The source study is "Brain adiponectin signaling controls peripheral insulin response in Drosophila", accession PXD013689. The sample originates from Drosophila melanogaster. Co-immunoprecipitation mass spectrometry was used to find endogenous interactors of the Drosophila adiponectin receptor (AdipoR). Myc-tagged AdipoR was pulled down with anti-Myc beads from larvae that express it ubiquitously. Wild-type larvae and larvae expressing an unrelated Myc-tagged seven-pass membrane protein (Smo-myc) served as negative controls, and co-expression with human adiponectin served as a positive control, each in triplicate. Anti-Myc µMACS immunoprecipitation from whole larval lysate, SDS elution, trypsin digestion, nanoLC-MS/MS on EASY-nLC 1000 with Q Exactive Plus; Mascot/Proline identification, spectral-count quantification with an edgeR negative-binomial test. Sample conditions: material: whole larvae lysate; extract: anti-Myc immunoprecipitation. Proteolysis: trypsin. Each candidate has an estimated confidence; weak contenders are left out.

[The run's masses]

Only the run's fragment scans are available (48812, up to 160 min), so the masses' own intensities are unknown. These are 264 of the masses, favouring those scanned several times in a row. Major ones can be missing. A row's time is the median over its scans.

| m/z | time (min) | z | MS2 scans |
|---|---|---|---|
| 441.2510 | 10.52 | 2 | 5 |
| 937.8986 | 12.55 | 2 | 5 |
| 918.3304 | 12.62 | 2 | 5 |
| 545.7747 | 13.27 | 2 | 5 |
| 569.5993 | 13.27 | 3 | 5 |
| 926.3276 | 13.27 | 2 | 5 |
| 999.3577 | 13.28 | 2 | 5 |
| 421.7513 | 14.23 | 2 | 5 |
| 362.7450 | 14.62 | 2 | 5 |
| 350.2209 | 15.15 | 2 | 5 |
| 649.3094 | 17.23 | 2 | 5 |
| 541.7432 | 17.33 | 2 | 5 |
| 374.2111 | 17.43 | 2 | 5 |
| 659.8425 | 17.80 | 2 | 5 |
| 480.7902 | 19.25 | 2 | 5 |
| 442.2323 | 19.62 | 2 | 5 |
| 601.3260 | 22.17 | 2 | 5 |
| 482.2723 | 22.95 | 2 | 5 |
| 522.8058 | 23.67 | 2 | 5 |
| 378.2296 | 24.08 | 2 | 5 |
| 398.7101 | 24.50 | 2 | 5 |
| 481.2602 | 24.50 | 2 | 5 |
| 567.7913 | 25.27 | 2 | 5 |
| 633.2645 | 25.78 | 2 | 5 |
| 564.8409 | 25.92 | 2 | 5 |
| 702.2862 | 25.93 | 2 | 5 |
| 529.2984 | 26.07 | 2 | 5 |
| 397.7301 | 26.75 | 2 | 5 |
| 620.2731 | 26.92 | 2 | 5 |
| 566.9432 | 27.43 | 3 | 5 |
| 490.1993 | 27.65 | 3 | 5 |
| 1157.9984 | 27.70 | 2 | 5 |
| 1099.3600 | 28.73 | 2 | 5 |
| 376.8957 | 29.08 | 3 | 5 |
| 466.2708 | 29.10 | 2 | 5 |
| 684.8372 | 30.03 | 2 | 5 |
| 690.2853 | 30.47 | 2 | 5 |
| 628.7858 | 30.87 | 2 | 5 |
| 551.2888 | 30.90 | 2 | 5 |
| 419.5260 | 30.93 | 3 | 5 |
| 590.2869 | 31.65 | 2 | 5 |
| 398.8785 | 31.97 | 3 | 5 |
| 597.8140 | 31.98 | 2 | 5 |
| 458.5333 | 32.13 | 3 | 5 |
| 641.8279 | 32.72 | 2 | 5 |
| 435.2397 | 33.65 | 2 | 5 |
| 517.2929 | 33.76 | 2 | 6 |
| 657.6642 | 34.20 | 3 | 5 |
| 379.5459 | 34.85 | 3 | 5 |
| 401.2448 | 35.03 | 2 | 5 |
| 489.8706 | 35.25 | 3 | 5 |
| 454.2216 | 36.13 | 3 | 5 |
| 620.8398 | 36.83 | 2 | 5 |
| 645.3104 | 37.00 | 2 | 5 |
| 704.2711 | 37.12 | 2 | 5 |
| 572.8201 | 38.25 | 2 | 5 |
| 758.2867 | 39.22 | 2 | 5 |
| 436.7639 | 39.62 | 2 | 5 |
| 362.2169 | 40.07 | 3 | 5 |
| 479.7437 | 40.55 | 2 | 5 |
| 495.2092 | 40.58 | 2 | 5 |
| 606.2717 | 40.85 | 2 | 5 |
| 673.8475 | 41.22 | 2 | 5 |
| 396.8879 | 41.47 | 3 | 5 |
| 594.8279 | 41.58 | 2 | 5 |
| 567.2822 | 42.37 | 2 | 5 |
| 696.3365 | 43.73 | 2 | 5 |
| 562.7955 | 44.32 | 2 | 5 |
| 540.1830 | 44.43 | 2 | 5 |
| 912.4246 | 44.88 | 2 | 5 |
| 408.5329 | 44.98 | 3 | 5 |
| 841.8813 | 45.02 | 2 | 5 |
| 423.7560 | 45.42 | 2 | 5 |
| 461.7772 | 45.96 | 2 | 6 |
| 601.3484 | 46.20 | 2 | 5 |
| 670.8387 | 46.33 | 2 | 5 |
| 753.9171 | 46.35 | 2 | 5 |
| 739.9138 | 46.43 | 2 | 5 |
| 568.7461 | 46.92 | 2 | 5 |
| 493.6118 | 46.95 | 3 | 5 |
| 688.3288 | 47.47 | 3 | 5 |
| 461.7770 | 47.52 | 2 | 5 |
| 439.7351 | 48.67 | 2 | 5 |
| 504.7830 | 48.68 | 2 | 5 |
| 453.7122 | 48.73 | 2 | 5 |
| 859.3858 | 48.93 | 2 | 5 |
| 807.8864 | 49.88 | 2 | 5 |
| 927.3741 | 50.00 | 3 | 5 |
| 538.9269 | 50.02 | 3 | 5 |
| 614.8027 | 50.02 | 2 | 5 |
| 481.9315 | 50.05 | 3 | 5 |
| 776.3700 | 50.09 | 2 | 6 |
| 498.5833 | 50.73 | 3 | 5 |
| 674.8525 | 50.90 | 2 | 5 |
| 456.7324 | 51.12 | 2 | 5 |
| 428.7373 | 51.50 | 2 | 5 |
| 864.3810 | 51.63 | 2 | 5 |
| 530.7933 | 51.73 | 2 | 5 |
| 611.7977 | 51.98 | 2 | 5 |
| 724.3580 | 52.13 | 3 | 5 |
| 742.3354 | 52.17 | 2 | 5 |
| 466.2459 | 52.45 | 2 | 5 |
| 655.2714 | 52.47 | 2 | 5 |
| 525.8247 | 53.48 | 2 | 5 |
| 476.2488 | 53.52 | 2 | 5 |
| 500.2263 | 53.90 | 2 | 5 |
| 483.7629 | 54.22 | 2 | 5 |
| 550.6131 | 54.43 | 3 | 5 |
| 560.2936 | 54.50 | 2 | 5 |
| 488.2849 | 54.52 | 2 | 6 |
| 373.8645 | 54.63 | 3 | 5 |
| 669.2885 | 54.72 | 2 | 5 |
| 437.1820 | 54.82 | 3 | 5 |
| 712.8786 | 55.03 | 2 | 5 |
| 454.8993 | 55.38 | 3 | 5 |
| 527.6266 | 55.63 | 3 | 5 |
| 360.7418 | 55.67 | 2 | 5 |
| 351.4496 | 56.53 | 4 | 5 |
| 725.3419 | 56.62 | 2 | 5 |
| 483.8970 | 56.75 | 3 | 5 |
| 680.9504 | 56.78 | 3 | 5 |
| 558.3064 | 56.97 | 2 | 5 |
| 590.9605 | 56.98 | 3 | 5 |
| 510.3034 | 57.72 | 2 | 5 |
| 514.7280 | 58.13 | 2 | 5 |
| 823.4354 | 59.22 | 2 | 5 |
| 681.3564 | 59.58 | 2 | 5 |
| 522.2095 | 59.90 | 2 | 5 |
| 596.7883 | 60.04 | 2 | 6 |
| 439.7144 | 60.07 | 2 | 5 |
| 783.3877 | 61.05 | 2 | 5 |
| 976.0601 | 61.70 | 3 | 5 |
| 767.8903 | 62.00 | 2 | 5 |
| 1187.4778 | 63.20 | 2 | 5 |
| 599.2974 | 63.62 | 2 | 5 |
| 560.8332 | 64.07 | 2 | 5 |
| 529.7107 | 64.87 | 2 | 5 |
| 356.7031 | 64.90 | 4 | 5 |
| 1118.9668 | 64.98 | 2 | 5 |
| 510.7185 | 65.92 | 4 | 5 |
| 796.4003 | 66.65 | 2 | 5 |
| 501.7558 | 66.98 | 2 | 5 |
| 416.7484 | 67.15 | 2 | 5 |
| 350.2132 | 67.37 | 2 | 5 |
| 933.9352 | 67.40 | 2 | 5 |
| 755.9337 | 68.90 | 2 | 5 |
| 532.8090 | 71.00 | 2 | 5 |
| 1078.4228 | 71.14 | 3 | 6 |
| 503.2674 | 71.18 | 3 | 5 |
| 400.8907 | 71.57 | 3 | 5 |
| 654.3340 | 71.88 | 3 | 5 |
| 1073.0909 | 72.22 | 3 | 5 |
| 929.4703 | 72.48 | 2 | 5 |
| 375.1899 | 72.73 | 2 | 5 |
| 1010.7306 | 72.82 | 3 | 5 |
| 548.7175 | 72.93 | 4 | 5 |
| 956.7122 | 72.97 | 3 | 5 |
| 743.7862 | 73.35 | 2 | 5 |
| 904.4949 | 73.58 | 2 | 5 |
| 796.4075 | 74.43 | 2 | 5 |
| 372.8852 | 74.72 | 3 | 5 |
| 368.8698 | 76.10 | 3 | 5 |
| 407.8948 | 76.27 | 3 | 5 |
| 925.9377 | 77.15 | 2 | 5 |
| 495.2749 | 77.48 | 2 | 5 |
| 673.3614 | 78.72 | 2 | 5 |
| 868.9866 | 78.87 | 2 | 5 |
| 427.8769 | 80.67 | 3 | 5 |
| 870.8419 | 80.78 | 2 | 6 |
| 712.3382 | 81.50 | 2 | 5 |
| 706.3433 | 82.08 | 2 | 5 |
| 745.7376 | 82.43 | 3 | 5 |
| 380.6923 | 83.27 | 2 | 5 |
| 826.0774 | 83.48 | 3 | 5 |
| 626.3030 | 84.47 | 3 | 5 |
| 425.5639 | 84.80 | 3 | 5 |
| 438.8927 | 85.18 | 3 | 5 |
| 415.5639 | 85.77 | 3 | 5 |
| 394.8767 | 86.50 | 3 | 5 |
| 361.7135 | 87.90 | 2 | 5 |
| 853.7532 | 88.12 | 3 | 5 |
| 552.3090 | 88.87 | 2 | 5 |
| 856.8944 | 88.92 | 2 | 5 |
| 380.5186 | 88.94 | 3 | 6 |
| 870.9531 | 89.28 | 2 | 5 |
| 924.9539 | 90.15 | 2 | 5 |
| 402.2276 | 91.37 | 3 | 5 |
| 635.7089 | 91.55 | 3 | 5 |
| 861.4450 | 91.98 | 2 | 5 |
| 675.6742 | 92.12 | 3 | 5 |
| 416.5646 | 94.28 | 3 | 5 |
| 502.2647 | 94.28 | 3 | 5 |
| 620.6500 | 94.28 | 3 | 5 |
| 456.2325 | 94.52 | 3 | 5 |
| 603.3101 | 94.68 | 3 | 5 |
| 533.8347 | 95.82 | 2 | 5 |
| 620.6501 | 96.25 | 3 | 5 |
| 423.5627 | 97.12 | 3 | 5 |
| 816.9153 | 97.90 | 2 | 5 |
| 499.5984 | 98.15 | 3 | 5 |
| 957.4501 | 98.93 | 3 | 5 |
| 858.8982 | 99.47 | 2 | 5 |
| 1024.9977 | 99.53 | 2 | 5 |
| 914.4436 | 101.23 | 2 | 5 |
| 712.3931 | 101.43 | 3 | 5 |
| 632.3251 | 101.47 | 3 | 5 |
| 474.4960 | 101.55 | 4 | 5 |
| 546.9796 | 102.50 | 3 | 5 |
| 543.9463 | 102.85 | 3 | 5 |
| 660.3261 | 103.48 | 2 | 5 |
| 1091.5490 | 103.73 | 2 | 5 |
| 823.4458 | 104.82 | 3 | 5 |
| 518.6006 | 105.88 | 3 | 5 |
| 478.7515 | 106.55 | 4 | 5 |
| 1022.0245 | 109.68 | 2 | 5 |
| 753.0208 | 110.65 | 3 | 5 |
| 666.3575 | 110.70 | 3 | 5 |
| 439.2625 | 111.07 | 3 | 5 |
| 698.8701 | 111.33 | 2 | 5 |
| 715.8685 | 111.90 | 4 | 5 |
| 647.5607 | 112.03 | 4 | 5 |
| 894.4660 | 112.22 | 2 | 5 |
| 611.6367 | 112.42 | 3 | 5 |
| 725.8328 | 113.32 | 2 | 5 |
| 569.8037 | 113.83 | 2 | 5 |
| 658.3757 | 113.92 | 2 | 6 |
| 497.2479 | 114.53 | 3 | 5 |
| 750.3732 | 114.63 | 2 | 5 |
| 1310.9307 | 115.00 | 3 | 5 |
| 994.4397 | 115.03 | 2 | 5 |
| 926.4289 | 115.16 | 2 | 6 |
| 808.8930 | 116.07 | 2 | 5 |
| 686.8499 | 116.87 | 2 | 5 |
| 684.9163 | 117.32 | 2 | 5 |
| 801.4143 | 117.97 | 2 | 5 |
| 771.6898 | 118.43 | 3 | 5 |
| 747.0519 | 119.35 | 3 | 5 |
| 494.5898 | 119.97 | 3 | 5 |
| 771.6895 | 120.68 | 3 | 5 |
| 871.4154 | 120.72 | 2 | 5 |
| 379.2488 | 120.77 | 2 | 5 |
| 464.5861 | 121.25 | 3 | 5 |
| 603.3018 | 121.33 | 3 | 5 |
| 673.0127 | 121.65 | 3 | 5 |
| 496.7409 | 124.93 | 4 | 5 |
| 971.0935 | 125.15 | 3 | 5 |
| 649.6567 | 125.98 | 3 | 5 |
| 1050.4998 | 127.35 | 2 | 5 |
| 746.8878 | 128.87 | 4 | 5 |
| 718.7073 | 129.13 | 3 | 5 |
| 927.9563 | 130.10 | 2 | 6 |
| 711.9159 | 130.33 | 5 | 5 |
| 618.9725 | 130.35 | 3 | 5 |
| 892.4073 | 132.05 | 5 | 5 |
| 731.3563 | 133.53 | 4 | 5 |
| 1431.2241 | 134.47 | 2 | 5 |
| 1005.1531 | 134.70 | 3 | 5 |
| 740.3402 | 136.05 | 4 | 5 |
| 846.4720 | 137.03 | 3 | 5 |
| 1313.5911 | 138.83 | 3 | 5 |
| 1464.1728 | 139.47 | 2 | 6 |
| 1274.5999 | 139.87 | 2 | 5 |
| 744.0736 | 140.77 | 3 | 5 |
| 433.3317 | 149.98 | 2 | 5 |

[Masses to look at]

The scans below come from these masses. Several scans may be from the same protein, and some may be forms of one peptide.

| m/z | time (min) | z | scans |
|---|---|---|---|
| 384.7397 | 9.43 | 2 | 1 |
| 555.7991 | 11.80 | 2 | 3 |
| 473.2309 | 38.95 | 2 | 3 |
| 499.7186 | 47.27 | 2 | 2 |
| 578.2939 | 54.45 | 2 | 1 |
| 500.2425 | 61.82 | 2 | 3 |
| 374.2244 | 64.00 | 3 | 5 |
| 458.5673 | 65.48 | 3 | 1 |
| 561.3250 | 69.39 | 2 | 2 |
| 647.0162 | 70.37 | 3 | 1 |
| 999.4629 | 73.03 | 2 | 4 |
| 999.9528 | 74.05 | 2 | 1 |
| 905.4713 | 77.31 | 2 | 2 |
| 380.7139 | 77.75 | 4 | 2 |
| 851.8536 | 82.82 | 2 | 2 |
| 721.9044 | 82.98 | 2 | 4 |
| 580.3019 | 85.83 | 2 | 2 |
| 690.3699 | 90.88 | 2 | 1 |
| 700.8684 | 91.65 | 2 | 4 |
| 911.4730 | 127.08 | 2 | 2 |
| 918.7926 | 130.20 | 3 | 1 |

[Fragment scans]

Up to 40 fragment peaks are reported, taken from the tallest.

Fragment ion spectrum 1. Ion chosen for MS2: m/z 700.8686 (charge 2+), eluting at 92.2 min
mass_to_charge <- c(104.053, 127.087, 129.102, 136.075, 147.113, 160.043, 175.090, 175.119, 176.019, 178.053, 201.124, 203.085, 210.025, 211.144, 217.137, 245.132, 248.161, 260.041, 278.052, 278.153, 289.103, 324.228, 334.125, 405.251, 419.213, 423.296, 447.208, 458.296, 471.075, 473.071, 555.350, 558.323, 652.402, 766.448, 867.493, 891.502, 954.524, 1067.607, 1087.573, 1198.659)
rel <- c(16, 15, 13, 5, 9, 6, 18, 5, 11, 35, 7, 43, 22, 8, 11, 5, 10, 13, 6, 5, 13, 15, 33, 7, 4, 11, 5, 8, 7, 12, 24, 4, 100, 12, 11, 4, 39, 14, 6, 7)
Annotated peaks: y6 652.402, b2 203.085, y9 954.524, b3 334.125, y5 555.350, a2 175.090, Imm-M 104.053, y10 1067.607, y1-H2O 129.102, y7 766.448, y8 867.493, internal ML-CO 217.137, y2 248.161, y1 147.113, y4 458.296, internal PI 211.144, internal LS 201.124, internal PPPI 405.251, y11 1198.659, b4 447.208, internal ML 245.132, a4 419.213
Plausible peptides:
#1 AMMLSTNPPPITK	near certain
Source protein: IGF-II mRNA-binding protein, isoform L (Imp, M9NF14)

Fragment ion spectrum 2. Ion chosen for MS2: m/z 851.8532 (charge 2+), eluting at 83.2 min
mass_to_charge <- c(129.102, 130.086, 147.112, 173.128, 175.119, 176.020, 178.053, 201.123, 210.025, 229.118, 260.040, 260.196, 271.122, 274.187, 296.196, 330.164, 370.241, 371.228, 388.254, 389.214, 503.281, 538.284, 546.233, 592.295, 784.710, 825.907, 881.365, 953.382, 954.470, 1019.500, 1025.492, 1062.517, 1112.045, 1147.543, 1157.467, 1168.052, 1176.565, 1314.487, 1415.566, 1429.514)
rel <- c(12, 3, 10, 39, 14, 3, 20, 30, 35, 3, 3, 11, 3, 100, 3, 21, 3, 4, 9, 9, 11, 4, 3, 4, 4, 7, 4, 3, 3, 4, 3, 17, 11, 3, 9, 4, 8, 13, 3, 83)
Annotated peaks: y2 274.187, b12 1429.514, y1 175.119, b11 1314.487, y10 1157.467, y3 389.214, b7 881.365, y12 1415.566, y8 953.382, b4 546.233, b2-NH3 271.122
Plausible peptides:
#1 MREEGFMC(+57.02)GTDDVR	near certain
Source protein: IGF-II mRNA-binding protein, isoform L (Imp, M9NF14)

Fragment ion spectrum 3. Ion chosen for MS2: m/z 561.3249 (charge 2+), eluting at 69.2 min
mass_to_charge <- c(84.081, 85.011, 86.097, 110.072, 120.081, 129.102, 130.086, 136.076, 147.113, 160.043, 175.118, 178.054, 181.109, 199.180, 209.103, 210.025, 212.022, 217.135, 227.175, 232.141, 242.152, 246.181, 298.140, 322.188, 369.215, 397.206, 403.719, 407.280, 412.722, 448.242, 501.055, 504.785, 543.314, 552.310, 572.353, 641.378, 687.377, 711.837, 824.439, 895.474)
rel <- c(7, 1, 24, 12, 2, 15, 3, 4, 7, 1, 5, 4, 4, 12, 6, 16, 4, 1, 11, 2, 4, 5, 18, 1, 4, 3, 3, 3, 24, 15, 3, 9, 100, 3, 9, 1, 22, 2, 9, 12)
Annotated peaks: Imm-L/I 86.097, y7++ 412.722, y6 687.377, y8++ 448.242, Imm-H 110.072, y8 895.474, a2 199.180, b2 227.175, y5 572.353, y9++ 504.785, y7 824.439, internal AH 209.103, y1 175.118, internal AH-CO 181.109, y2 232.141, internal LAH 322.188
Plausible peptides:
#1 ILAHN(+0.98)NLIGR	near certain
Source protein: IGF-II mRNA-binding protein, isoform L (Imp, M9NF14)

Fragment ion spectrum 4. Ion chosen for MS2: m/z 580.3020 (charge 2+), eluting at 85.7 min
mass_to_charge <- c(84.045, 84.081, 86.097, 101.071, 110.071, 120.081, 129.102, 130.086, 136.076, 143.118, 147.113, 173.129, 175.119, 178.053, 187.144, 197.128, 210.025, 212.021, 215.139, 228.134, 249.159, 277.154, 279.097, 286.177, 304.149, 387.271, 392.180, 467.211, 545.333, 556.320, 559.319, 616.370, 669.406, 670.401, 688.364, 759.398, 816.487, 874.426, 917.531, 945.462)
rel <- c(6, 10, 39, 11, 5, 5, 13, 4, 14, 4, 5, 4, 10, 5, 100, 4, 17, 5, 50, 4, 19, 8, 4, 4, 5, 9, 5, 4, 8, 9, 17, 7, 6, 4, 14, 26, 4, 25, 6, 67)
Annotated peaks: a2 187.144, y9 945.462, b2 215.139, Imm-L/I 86.097, y7 759.398, y8 874.426, y5 559.319, y6 688.364, y1 175.119, y3 387.271, Imm-E-H2O 84.045, b2-H2O 197.128, b3 286.177
Plausible peptides:
#1 TLADAEGDVLR	near certain
Source protein: Probable methylmalonate-semialdehyde/malonate-semialdehyde dehydrogenase [acylating], mitochondrial (CG17896, Q7KW39)

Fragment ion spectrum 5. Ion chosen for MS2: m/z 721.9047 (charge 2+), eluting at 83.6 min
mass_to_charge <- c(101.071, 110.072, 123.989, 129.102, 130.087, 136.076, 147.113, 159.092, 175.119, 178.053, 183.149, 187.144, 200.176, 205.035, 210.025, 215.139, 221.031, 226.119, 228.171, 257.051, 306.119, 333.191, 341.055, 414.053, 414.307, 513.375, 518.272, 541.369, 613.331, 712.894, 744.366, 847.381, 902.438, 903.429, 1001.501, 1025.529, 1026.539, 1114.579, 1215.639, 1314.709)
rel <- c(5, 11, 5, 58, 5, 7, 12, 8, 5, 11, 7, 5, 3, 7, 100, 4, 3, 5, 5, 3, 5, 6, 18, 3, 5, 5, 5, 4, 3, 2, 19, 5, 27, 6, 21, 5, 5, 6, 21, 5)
Annotated peaks: y1-H2O 129.102, y8 902.438, y9 1001.501, y11 1215.639, y6 744.366, y1 147.113, Imm-W 159.092, y2 333.191, y10 1114.579, y1-NH3 130.087, Imm-Q 101.071, y12 1314.709, b2 228.171, y4 518.272, a5 513.375, b5 541.369, a2 200.176, prec-H2O++ 712.894
Plausible peptides:
#1 KVTIVGTPEGQWK	near certain
Source protein: IGF-II mRNA-binding protein, isoform L (Imp, M9NF14)

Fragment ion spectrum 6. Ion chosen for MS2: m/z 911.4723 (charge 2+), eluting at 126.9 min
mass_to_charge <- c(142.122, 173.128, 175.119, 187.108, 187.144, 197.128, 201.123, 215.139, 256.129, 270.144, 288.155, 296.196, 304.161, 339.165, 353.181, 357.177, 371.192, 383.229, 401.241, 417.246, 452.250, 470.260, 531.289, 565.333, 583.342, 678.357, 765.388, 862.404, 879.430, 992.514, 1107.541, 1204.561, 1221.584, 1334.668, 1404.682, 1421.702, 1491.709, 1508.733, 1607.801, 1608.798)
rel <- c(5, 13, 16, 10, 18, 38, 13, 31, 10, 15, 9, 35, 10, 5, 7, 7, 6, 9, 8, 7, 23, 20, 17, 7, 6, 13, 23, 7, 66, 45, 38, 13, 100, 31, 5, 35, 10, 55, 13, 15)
Annotated peaks: y10 1221.584, y7 879.430, y13 1508.733, y8 992.514, b2-H2O 197.128, y9 1107.541, b3-H2O 296.196, y12 1421.702, y11 1334.668, b2 215.139, y6 765.388, b5-H2O 470.260, a2 187.144, y4 531.289, y1 175.119, internal TVS-H2O 270.144, y14 M+1 1608.798, y5 678.357, internal TV 201.123, y14 1607.801, internal TV-CO 173.128, y10-NH3 1204.561, y2 304.161, internal VS 187.108, y13-NH3 1491.709, b4-H2O 383.229, internal TVS 288.155, b4 401.241, y3 417.246, y7-NH3 862.404, internal NLE 357.177, b6-H2O 583.342, y12-NH3 1404.682, internal NLE-H2O 339.165
Plausible peptides:
#1 ITVSSINDINSFNLER	near certain
Source protein: IGF-II mRNA-binding protein, isoform L (Imp, M9NF14)

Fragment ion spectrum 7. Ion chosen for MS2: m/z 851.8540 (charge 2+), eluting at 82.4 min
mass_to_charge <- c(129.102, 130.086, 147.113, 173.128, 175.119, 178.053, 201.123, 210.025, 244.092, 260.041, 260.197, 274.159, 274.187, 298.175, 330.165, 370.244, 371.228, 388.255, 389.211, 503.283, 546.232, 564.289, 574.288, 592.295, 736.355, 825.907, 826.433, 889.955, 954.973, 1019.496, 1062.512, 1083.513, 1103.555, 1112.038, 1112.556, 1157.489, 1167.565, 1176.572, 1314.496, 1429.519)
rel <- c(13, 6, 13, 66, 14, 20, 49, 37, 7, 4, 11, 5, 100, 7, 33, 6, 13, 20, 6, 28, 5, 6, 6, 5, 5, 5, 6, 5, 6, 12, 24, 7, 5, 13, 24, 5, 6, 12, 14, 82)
Same precursor as scan 2. The peaks in common include scan 2's b4, b11, b12, y1, y2 and y3.
Annotated peaks: y2 274.187, b12 1429.519, b11 1314.496, y1 175.119, y3 389.211, b4 546.232
Plausible peptides:
#1 MREEGFMC(+57.02)GTDDVR	very likely
Source protein: IGF-II mRNA-binding protein, isoform L (Imp, M9NF14)

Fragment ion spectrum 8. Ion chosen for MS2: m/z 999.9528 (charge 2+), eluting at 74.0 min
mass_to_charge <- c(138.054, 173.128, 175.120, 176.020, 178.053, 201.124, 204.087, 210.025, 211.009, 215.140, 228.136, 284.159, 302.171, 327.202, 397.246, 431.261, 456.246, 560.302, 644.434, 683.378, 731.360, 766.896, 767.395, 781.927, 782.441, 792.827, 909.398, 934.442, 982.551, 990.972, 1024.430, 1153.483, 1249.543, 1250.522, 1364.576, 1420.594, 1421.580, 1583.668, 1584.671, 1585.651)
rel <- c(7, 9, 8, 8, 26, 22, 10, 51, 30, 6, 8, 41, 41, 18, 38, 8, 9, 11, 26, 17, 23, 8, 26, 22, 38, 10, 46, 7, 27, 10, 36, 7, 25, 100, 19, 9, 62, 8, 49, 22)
Annotated peaks: b11 1250.522, y12 1421.580, y13 1584.671, y7 909.398, b3-H2O 284.159, b3 302.171, b4-H2O 397.246, y8 1024.430, b7-H2O 731.360, b2 201.124, y11 1364.576, b5-H2O 560.302, y13++ 792.827, a2 173.128, y1 175.120, y9 1153.483, internal IT 215.140
Plausible peptides:
#1 SITIYGNPEN(+0.98)C(+57.02)TNAC(+57.02)KR	very likely
Source protein: IGF-II mRNA-binding protein, isoform L (Imp, M9NF14)

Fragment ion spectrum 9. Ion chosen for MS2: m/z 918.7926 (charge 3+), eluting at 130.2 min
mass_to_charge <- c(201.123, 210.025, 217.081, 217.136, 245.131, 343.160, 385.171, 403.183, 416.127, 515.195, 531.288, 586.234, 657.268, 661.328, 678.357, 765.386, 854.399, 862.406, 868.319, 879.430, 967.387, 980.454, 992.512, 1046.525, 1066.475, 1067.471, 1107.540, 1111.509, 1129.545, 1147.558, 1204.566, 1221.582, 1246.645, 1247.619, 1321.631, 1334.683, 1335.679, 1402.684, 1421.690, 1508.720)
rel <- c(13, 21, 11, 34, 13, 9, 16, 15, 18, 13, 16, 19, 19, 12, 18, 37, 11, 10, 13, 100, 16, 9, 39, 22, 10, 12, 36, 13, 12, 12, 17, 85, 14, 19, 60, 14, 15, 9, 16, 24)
Compared with scan 6, the neutral mass is about 932.43 Da heavier. Recurring here: that scan's y6, y7, y8, y9, y10, y11, y12 and y13. Shifted by that mass: that scan's b2 to 1147.558 (b10 here).
Annotated peaks: y7 879.430, y10 1221.582, y8 992.512, y6 765.386, y9 1107.540, a2 217.136, y13 1508.720, b9 1046.525, y5 678.357, y10-NH3 1204.566, y12 1421.690, y4 531.288, y11 M+1 1335.679, y11 1334.683, b11 1246.645, internal TV 201.123, b2 245.131, b10 1147.558, y5-NH3 661.328, b10-H2O 1129.545, internal DT 217.081, y7-NH3 862.406, b13-H2O 1402.684, internal IND 343.160
Plausible peptides:
#1 IMQDTDTKITVSSINDINSFNLER	near certain
Source protein: IGF-II mRNA-binding protein, isoform L (Imp, M9NF14)

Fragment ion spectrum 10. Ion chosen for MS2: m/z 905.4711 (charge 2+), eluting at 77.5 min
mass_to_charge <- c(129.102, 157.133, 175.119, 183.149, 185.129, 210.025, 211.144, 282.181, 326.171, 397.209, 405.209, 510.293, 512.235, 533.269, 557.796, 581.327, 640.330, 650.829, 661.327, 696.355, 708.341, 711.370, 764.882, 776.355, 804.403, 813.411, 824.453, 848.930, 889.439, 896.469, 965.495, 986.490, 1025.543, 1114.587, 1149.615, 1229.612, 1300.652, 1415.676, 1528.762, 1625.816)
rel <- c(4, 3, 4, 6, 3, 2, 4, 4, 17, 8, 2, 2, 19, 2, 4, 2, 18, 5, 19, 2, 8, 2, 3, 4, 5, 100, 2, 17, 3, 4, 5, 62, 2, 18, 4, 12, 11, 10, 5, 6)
Annotated peaks: y14++ 813.411, y8 986.490, internal PLDAD 512.235, y5 661.327, y9 1114.587, internal PLDADK 640.330, internal PLD 326.171, y15++ 848.930, y10 1229.612, y11 1300.652, y12 1415.676, internal APLD 397.209, y12++ 708.341, internal PL-CO 183.149, y14 1625.816, y11++ 650.829, y13 1528.762, y14-H2O++ 804.403, y1 175.119, prec-H2O++ 896.469, b3 282.181, y9++ 557.796, b11 1149.615, internal PL 211.144, y6 776.355, y13++ 764.882, b2 185.129, a2 157.133, y7 889.439, b7 696.355, b8 824.453, b6 581.327, b5 510.293, y4 533.269, y3 405.209
Plausible peptides:
#1 IAPLDADKPLDQQTER	near certain
Source protein: IGF-II mRNA-binding protein, isoform L (Imp, M9NF14)

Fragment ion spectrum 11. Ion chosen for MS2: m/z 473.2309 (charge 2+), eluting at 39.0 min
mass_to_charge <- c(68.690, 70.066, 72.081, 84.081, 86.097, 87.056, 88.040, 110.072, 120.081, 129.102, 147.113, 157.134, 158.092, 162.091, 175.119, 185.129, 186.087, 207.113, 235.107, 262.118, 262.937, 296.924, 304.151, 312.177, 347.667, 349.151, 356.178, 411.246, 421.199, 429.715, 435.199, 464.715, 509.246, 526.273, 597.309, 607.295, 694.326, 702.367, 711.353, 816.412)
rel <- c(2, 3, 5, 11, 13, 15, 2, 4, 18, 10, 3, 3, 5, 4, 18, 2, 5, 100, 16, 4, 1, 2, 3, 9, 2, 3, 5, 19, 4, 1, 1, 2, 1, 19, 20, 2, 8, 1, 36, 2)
Annotated peaks: a2 207.113, y6 711.353, y5 597.309, y4 526.273, y3 411.246, y1 175.119, Imm-F 120.081, b2 235.107, Imm-N 87.056, y2 312.177, y6-NH3 694.326, Imm-V 72.081, y6++ 356.178, internal NA 186.087, y1-NH3 158.092, Imm-H 110.072, internal FN 262.118, y7-NH3++ 421.199, b3 349.151, prec-NH3++ 464.715, Imm-D 88.040, y6-NH3++ 347.667, y4-NH3 509.246, y7++ 429.715
Plausible peptides:
#1 SFNADVHR	near certain
Source protein: Large ribosomal subunit protein uL18 (RpL5, Q9W5R8)

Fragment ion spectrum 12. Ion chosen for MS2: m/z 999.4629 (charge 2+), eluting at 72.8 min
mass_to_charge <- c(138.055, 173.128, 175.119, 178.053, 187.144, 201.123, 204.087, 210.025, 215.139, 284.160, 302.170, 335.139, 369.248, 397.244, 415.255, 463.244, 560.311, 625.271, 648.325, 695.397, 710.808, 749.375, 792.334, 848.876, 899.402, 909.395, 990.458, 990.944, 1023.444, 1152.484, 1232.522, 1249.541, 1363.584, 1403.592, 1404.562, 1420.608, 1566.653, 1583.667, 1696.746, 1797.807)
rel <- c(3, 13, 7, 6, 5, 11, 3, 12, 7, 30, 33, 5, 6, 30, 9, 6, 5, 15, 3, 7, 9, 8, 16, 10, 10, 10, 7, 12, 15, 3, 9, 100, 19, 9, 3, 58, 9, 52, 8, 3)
Compared with scan 8, the neutral mass is about 0.98 Da lighter. Shared peaks include that scan's b2, b3, y1 and y7. Shifted by that mass: that scan's b11 to 1249.541, y8 to 1023.444, y9 to 1152.484, y11 to 1363.584, y12 to 1420.608.
Annotated peaks: b11 1249.541, y12 1420.608, y13 1583.667, b3 302.170, b3-H2O 284.160, b4-H2O 397.244, y11 1363.584, y13++ 792.334, y8 1023.444, y10++ 625.271, a2 173.128, prec-NH3++ 990.944, b2 201.123, y14++ 848.876, y7 909.395, y15++ 899.402, y12-NH3 1403.592, y12++ 710.808, y13-NH3 1566.653, b4 415.255, b11-NH3 1232.522, y14 1696.746, b7 749.375, y1 175.119, internal IT 215.139, prec-H2O++ 990.458, y3 463.244, internal IT-CO 187.144, b5-H2O 560.311, y9 1152.484, y5 648.325, y15 1797.807
Plausible peptides:
#1 SITIYGNPENC(+57.02)TNAC(+57.02)KR	near certain
Source protein: IGF-II mRNA-binding protein, isoform L (Imp, M9NF14)

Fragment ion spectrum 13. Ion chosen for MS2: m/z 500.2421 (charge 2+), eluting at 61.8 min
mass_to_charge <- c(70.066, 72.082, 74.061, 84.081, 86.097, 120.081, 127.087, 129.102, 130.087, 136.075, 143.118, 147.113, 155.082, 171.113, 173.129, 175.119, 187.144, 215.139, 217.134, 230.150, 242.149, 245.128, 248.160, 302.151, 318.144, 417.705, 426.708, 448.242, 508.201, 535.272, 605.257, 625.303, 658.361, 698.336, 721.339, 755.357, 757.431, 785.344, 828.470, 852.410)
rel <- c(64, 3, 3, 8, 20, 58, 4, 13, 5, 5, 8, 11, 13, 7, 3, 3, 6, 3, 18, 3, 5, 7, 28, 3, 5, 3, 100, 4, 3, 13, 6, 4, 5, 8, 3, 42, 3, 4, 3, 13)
Annotated peaks: y8++ 426.708, Imm-P 70.066, Imm-F 120.081, y7 755.357, y2 248.160, a2 217.134, y5 535.272, internal PG 155.082, y1-H2O 129.102, y8 852.410, y1 147.113, y6 698.336, Imm-K-NH3 84.081, b2 245.128, internal PGYSAE 605.257, y1-NH3 130.087, internal PGY 318.144, Imm-Y 136.075, y4 448.242, internal PG-CO 127.087, Imm-T 74.061, y2-H2O 230.150, b3 302.151, y8-H2O++ 417.705
Plausible peptides:
#1 FPGYSAETK	near certain
Source protein: Large ribosomal subunit protein uL18 (RpL5, Q9W5R8)

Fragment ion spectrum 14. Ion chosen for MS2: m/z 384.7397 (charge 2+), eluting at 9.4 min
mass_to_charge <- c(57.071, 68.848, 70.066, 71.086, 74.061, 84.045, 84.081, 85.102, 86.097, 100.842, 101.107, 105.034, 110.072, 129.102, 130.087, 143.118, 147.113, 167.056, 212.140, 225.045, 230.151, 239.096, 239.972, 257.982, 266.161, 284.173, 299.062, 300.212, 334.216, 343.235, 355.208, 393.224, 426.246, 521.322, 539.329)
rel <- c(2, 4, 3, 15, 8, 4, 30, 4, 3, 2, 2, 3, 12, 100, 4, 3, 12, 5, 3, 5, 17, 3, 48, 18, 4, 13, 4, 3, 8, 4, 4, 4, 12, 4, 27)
Annotated peaks: y1-H2O 129.102, Imm-K-NH3 84.081, y5 539.329, b2 230.151, y2 284.173, Imm-H 110.072, y1 147.113, y4 426.246, a1 74.061, y6++ 334.216, internal IAAH 393.224, y1-NH3 130.087, y2-H2O 266.161, b3 343.235, y3 355.208, b2-H2O 212.140, Imm-L/I 86.097, Imm-K 101.107
Plausible peptides:
#1 TKIAAHK	near certain
Source protein: Large ribosomal subunit protein uL18 (RpL5, Q9W5R8)

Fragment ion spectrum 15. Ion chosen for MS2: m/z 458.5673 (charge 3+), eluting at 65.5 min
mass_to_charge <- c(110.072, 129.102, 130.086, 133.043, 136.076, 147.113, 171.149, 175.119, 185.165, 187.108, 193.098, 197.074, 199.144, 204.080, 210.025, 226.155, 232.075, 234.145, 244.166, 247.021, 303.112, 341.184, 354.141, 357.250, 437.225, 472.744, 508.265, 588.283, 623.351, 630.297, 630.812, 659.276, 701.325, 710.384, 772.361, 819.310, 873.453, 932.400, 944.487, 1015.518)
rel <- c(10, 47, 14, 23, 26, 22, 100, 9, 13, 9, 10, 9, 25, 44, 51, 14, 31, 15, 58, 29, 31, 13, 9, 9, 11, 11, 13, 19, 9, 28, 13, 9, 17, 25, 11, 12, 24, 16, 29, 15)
Annotated peaks: a2 171.149, y2 244.166, y1-H2O 129.102, internal C(+57.02)A-CO 204.080, internal C(+57.02)AA 303.112, internal C(+57.02)A 232.075, y8 944.487, Imm-Y 136.076, y6 710.384, b2 199.144, y7 873.453, Imm-C(cam) 133.043, y1 147.113, y10++ 588.283, y9 1015.518, y2-H2O 226.155, y1-NH3 130.086, y9++ 508.265, y8++ 472.744, y7++ 437.225, Imm-H 110.072, internal SHE 354.141, y5 623.351, y3 357.250
Plausible peptides:
#1 VVC(+57.02)AAYSHELPK	near certain
Source protein: Large ribosomal subunit protein uL18 (RpL5, Q9W5R8)

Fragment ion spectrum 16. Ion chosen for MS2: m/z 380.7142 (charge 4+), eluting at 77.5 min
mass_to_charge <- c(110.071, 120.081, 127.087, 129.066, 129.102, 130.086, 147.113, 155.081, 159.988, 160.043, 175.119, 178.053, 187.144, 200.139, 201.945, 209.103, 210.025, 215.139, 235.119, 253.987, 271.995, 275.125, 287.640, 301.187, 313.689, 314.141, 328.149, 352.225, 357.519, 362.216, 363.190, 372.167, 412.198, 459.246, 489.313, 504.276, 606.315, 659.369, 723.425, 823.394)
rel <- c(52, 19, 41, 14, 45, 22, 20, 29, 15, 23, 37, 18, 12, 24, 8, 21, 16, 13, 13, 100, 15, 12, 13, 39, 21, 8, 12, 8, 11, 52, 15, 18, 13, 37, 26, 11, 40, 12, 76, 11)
Annotated peaks: y6 723.425, Imm-H 110.071, y6++ 362.216, y1 175.119, y4 489.313, a3 200.139, y5++ 313.689, b2 129.066
Plausible peptides:
#1 GAVDGGLNIPHSVKR	very likely
Source protein: Large ribosomal subunit protein uL18 (RpL5, Q9W5R8)

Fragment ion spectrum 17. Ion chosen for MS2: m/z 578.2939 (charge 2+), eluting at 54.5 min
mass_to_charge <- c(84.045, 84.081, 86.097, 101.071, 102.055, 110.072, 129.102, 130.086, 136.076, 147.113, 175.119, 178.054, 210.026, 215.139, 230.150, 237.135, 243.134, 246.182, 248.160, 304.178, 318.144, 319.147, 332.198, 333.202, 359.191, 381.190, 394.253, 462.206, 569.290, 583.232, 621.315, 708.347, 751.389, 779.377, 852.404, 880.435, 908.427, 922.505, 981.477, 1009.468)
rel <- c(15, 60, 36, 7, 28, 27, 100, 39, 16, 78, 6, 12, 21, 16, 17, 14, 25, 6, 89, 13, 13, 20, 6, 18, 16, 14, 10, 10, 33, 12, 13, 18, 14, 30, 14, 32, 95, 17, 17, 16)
Against scan 13, this peptide measures about 156.10 Da heavier. The peaks in common include scan 13's y1, y2 and y8.
Annotated peaks: y1-H2O 129.102, b8 908.427, y2 248.160, y1 147.113, Imm-K-NH3 84.081, y1-NH3 130.086, prec-H2O++ 569.290, a8 880.435, b7 779.377, Imm-E 102.055, b6 708.347, y9-H2O 981.477, y2-H2O 230.150, y3-H2O 359.191, Imm-Y 136.076, b9 1009.468, Imm-E-H2O 84.045, b7-H2O++ 381.190, a7 751.389, y8 852.404, b5 621.315, b2 304.178, internal PGY 318.144
Plausible peptides:
#1 RFPGYSAETK	near certain
Source protein: Large ribosomal subunit protein uL18 (RpL5, Q9W5R8)

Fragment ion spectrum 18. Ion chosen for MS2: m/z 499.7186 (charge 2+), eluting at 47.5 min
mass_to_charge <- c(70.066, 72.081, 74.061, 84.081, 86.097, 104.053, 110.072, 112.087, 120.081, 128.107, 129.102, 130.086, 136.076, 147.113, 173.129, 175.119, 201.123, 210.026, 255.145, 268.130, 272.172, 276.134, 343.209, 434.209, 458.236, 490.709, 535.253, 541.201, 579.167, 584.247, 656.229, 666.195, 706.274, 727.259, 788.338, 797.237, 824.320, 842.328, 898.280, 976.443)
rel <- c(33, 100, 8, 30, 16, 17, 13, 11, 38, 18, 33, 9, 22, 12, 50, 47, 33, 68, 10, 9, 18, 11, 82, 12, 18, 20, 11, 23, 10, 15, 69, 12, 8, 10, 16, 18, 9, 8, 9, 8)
Annotated peaks: none
Plausible peptides: unassigned

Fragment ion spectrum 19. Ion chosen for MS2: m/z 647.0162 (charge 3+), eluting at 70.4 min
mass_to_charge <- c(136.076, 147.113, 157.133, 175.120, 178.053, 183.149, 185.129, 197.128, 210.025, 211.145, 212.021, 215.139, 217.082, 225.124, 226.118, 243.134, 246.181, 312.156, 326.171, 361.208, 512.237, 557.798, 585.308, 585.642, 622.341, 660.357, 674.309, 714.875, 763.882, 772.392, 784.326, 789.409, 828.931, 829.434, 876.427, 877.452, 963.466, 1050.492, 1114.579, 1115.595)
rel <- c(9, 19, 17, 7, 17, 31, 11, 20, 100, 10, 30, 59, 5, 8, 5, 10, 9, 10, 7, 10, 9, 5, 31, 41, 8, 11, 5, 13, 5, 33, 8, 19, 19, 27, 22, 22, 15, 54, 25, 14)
Annotated peaks: y15+++ M+1 585.642, y13++ 772.392, y15+++ 585.308, y14++ M+1 829.434, y9 1114.579, y15++ 877.452, y6 789.409, y1 147.113, y14++ 828.931, a2 157.133, y12++ 714.875, b2 185.129, internal PLDAD 512.237, internal PLD 326.171, y13-NH3++ 763.882, y9++ 557.798
Plausible peptides:
#1 IAPLDADKPLDQQTERK isolated at M+1	very likely
Source protein: IGF-II mRNA-binding protein, isoform L (Imp, M9NF14)

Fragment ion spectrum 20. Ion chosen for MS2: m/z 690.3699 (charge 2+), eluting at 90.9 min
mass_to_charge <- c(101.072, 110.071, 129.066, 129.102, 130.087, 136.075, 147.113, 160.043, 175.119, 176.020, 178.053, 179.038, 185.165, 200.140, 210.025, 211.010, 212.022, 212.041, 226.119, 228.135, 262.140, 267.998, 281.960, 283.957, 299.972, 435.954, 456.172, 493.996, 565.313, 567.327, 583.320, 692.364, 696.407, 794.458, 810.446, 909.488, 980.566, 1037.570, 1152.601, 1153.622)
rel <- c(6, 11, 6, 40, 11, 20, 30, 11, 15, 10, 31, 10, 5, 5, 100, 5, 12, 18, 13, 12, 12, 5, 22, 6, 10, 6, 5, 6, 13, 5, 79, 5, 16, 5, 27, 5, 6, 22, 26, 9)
Annotated peaks: y5 583.320, y1-H2O 129.102, y1 147.113, y7 810.446, y11 1152.601, y10 1037.570, y6 696.407, y5-H2O 565.313, b3 228.135, Imm-H 110.071, y1-NH3 130.087, a2 101.072, b2 129.066, a3 200.140
Plausible peptides:
#1 GAVDGGLNIPH(+15.99)SVK	toss-up
#2 GAVDGGLNIP(+15.99)HSVK	long shot
Positional isomers that this scan does not fully resolve.
Source protein: Large ribosomal subunit protein uL18 (RpL5, Q9W5R8), if the peptide is right

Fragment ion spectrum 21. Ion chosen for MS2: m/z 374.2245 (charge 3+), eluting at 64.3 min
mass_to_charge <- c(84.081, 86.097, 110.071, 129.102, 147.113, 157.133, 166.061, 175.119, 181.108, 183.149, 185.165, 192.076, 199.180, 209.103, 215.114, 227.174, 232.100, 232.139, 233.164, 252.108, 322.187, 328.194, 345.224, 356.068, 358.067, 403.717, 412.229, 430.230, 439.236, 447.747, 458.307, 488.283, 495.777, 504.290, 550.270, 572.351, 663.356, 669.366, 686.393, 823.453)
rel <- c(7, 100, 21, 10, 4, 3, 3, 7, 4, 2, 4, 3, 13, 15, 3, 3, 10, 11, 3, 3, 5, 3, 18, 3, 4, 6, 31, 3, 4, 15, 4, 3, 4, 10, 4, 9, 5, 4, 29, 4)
Relative to scan 3, the neutral mass is about 0.98 Da lighter. Shared peaks include scan 3's b2, y1, y2 and y5. Shifted by that mass, divided by the ion's charge: scan 3's y6 to 686.393, y7 to 823.453, y7++ to 412.229, y8++ to 447.747, y9++ to 504.290.
Annotated peaks: Imm-L/I 86.097, y7++ 412.229, y6 686.393, Imm-H 110.071, y3 345.224, y8++ 447.747, internal AH 209.103, a2 199.180, y2 232.139, y9++ 504.290, y5 572.351, y1 175.119, y7-NH3++ 403.717, b6 663.356, internal LAH 322.187, y4 458.307, y8-NH3++ 439.236, y6-NH3 669.366, internal AH-CO 181.108, y9-NH3++ 495.777, y7 823.453, b2 227.174, internal HN 252.108, y3-NH3 328.194, y2-NH3 215.114
Plausible peptides:
#1 ILAHNNLIGR	near certain
Source protein: IGF-II mRNA-binding protein, isoform L (Imp, M9NF14)

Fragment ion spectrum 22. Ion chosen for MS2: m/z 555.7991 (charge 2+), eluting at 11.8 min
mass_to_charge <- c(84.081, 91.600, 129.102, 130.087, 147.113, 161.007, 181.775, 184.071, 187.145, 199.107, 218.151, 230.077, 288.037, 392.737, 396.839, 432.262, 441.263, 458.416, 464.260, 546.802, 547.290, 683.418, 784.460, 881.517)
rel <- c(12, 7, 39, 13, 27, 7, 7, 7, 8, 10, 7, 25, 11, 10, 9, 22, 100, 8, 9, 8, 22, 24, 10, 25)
Annotated peaks: y8++ 441.263, y1-H2O 129.102, y1 147.113, y8 881.517, b2 230.077, y6 683.418, y8-H2O++ 432.262, prec-NH3++ 547.290, y1-NH3 130.087, Imm-K-NH3 84.081, y7++ 392.737, y7 784.460, internal PT 199.107, internal PTHK 464.260, y2 218.151
Plausible peptides:
#1 NDPTHKVTAK	near certain
Source protein: Large ribosomal subunit protein uL18 (RpL5, Q9W5R8)

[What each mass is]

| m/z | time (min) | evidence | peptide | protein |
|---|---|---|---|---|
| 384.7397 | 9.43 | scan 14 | TKIAAHK | RpL5 |
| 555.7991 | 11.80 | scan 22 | NDPTHKVTAK | RpL5 |
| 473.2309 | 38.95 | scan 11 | SFNADVHR | RpL5 |
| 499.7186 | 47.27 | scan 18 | unassigned | - |
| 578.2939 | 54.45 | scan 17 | RFPGYSAETK | RpL5 |
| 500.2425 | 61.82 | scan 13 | FPGYSAETK | RpL5 |
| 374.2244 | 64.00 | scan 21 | ILAHNNLIGR | Imp |
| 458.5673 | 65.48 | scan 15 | VVC(+57.02)AAYSHELPK | RpL5 |
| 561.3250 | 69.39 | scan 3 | ILAHN(+0.98)NLIGR | Imp |
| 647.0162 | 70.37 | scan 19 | IAPLDADKPLDQQTERK isolated at M+1 | Imp |
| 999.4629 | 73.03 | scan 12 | SITIYGNPENC(+57.02)TNAC(+57.02)KR | Imp |
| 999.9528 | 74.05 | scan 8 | SITIYGNPEN(+0.98)C(+57.02)TNAC(+57.02)KR | Imp |
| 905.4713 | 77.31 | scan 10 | IAPLDADKPLDQQTER | Imp |
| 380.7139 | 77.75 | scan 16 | GAVDGGLNIPHSVKR | RpL5 |
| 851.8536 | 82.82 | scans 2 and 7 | MREEGFMC(+57.02)GTDDVR | Imp |
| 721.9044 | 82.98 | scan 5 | KVTIVGTPEGQWK | Imp |
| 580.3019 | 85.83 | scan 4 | TLADAEGDVLR | CG17896 |
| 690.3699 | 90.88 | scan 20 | GAVDGGLNIPH(+15.99)SVK (only a guess) | RpL5, if the peptide is right |
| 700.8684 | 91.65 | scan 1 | AMMLSTNPPPITK | Imp |
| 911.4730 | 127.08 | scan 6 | ITVSSINDINSFNLER | Imp |
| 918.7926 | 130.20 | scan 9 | IMQDTDTKITVSSINDINSFNLER | Imp |

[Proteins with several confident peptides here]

- Scans 1, 2, 3, 5, 6, 7, 8, 9, 10, 12, 19 and 21: 9 peptides of IGF-II mRNA-binding protein, isoform L (Imp, M9NF14). These scans cover residues 190-206, 234-243, 255-278, 403-431, 440-453 and 524-536 of its 638 residues.
- Scans 11, 13, 14, 15, 16, 17 and 22: 7 peptides of Large ribosomal subunit protein uL18 (RpL5, Q9W5R8). These scans cover residues 74-85, 165-196, 249-258 and 280-286 of its 299 residues. Scan 20 may belong here too.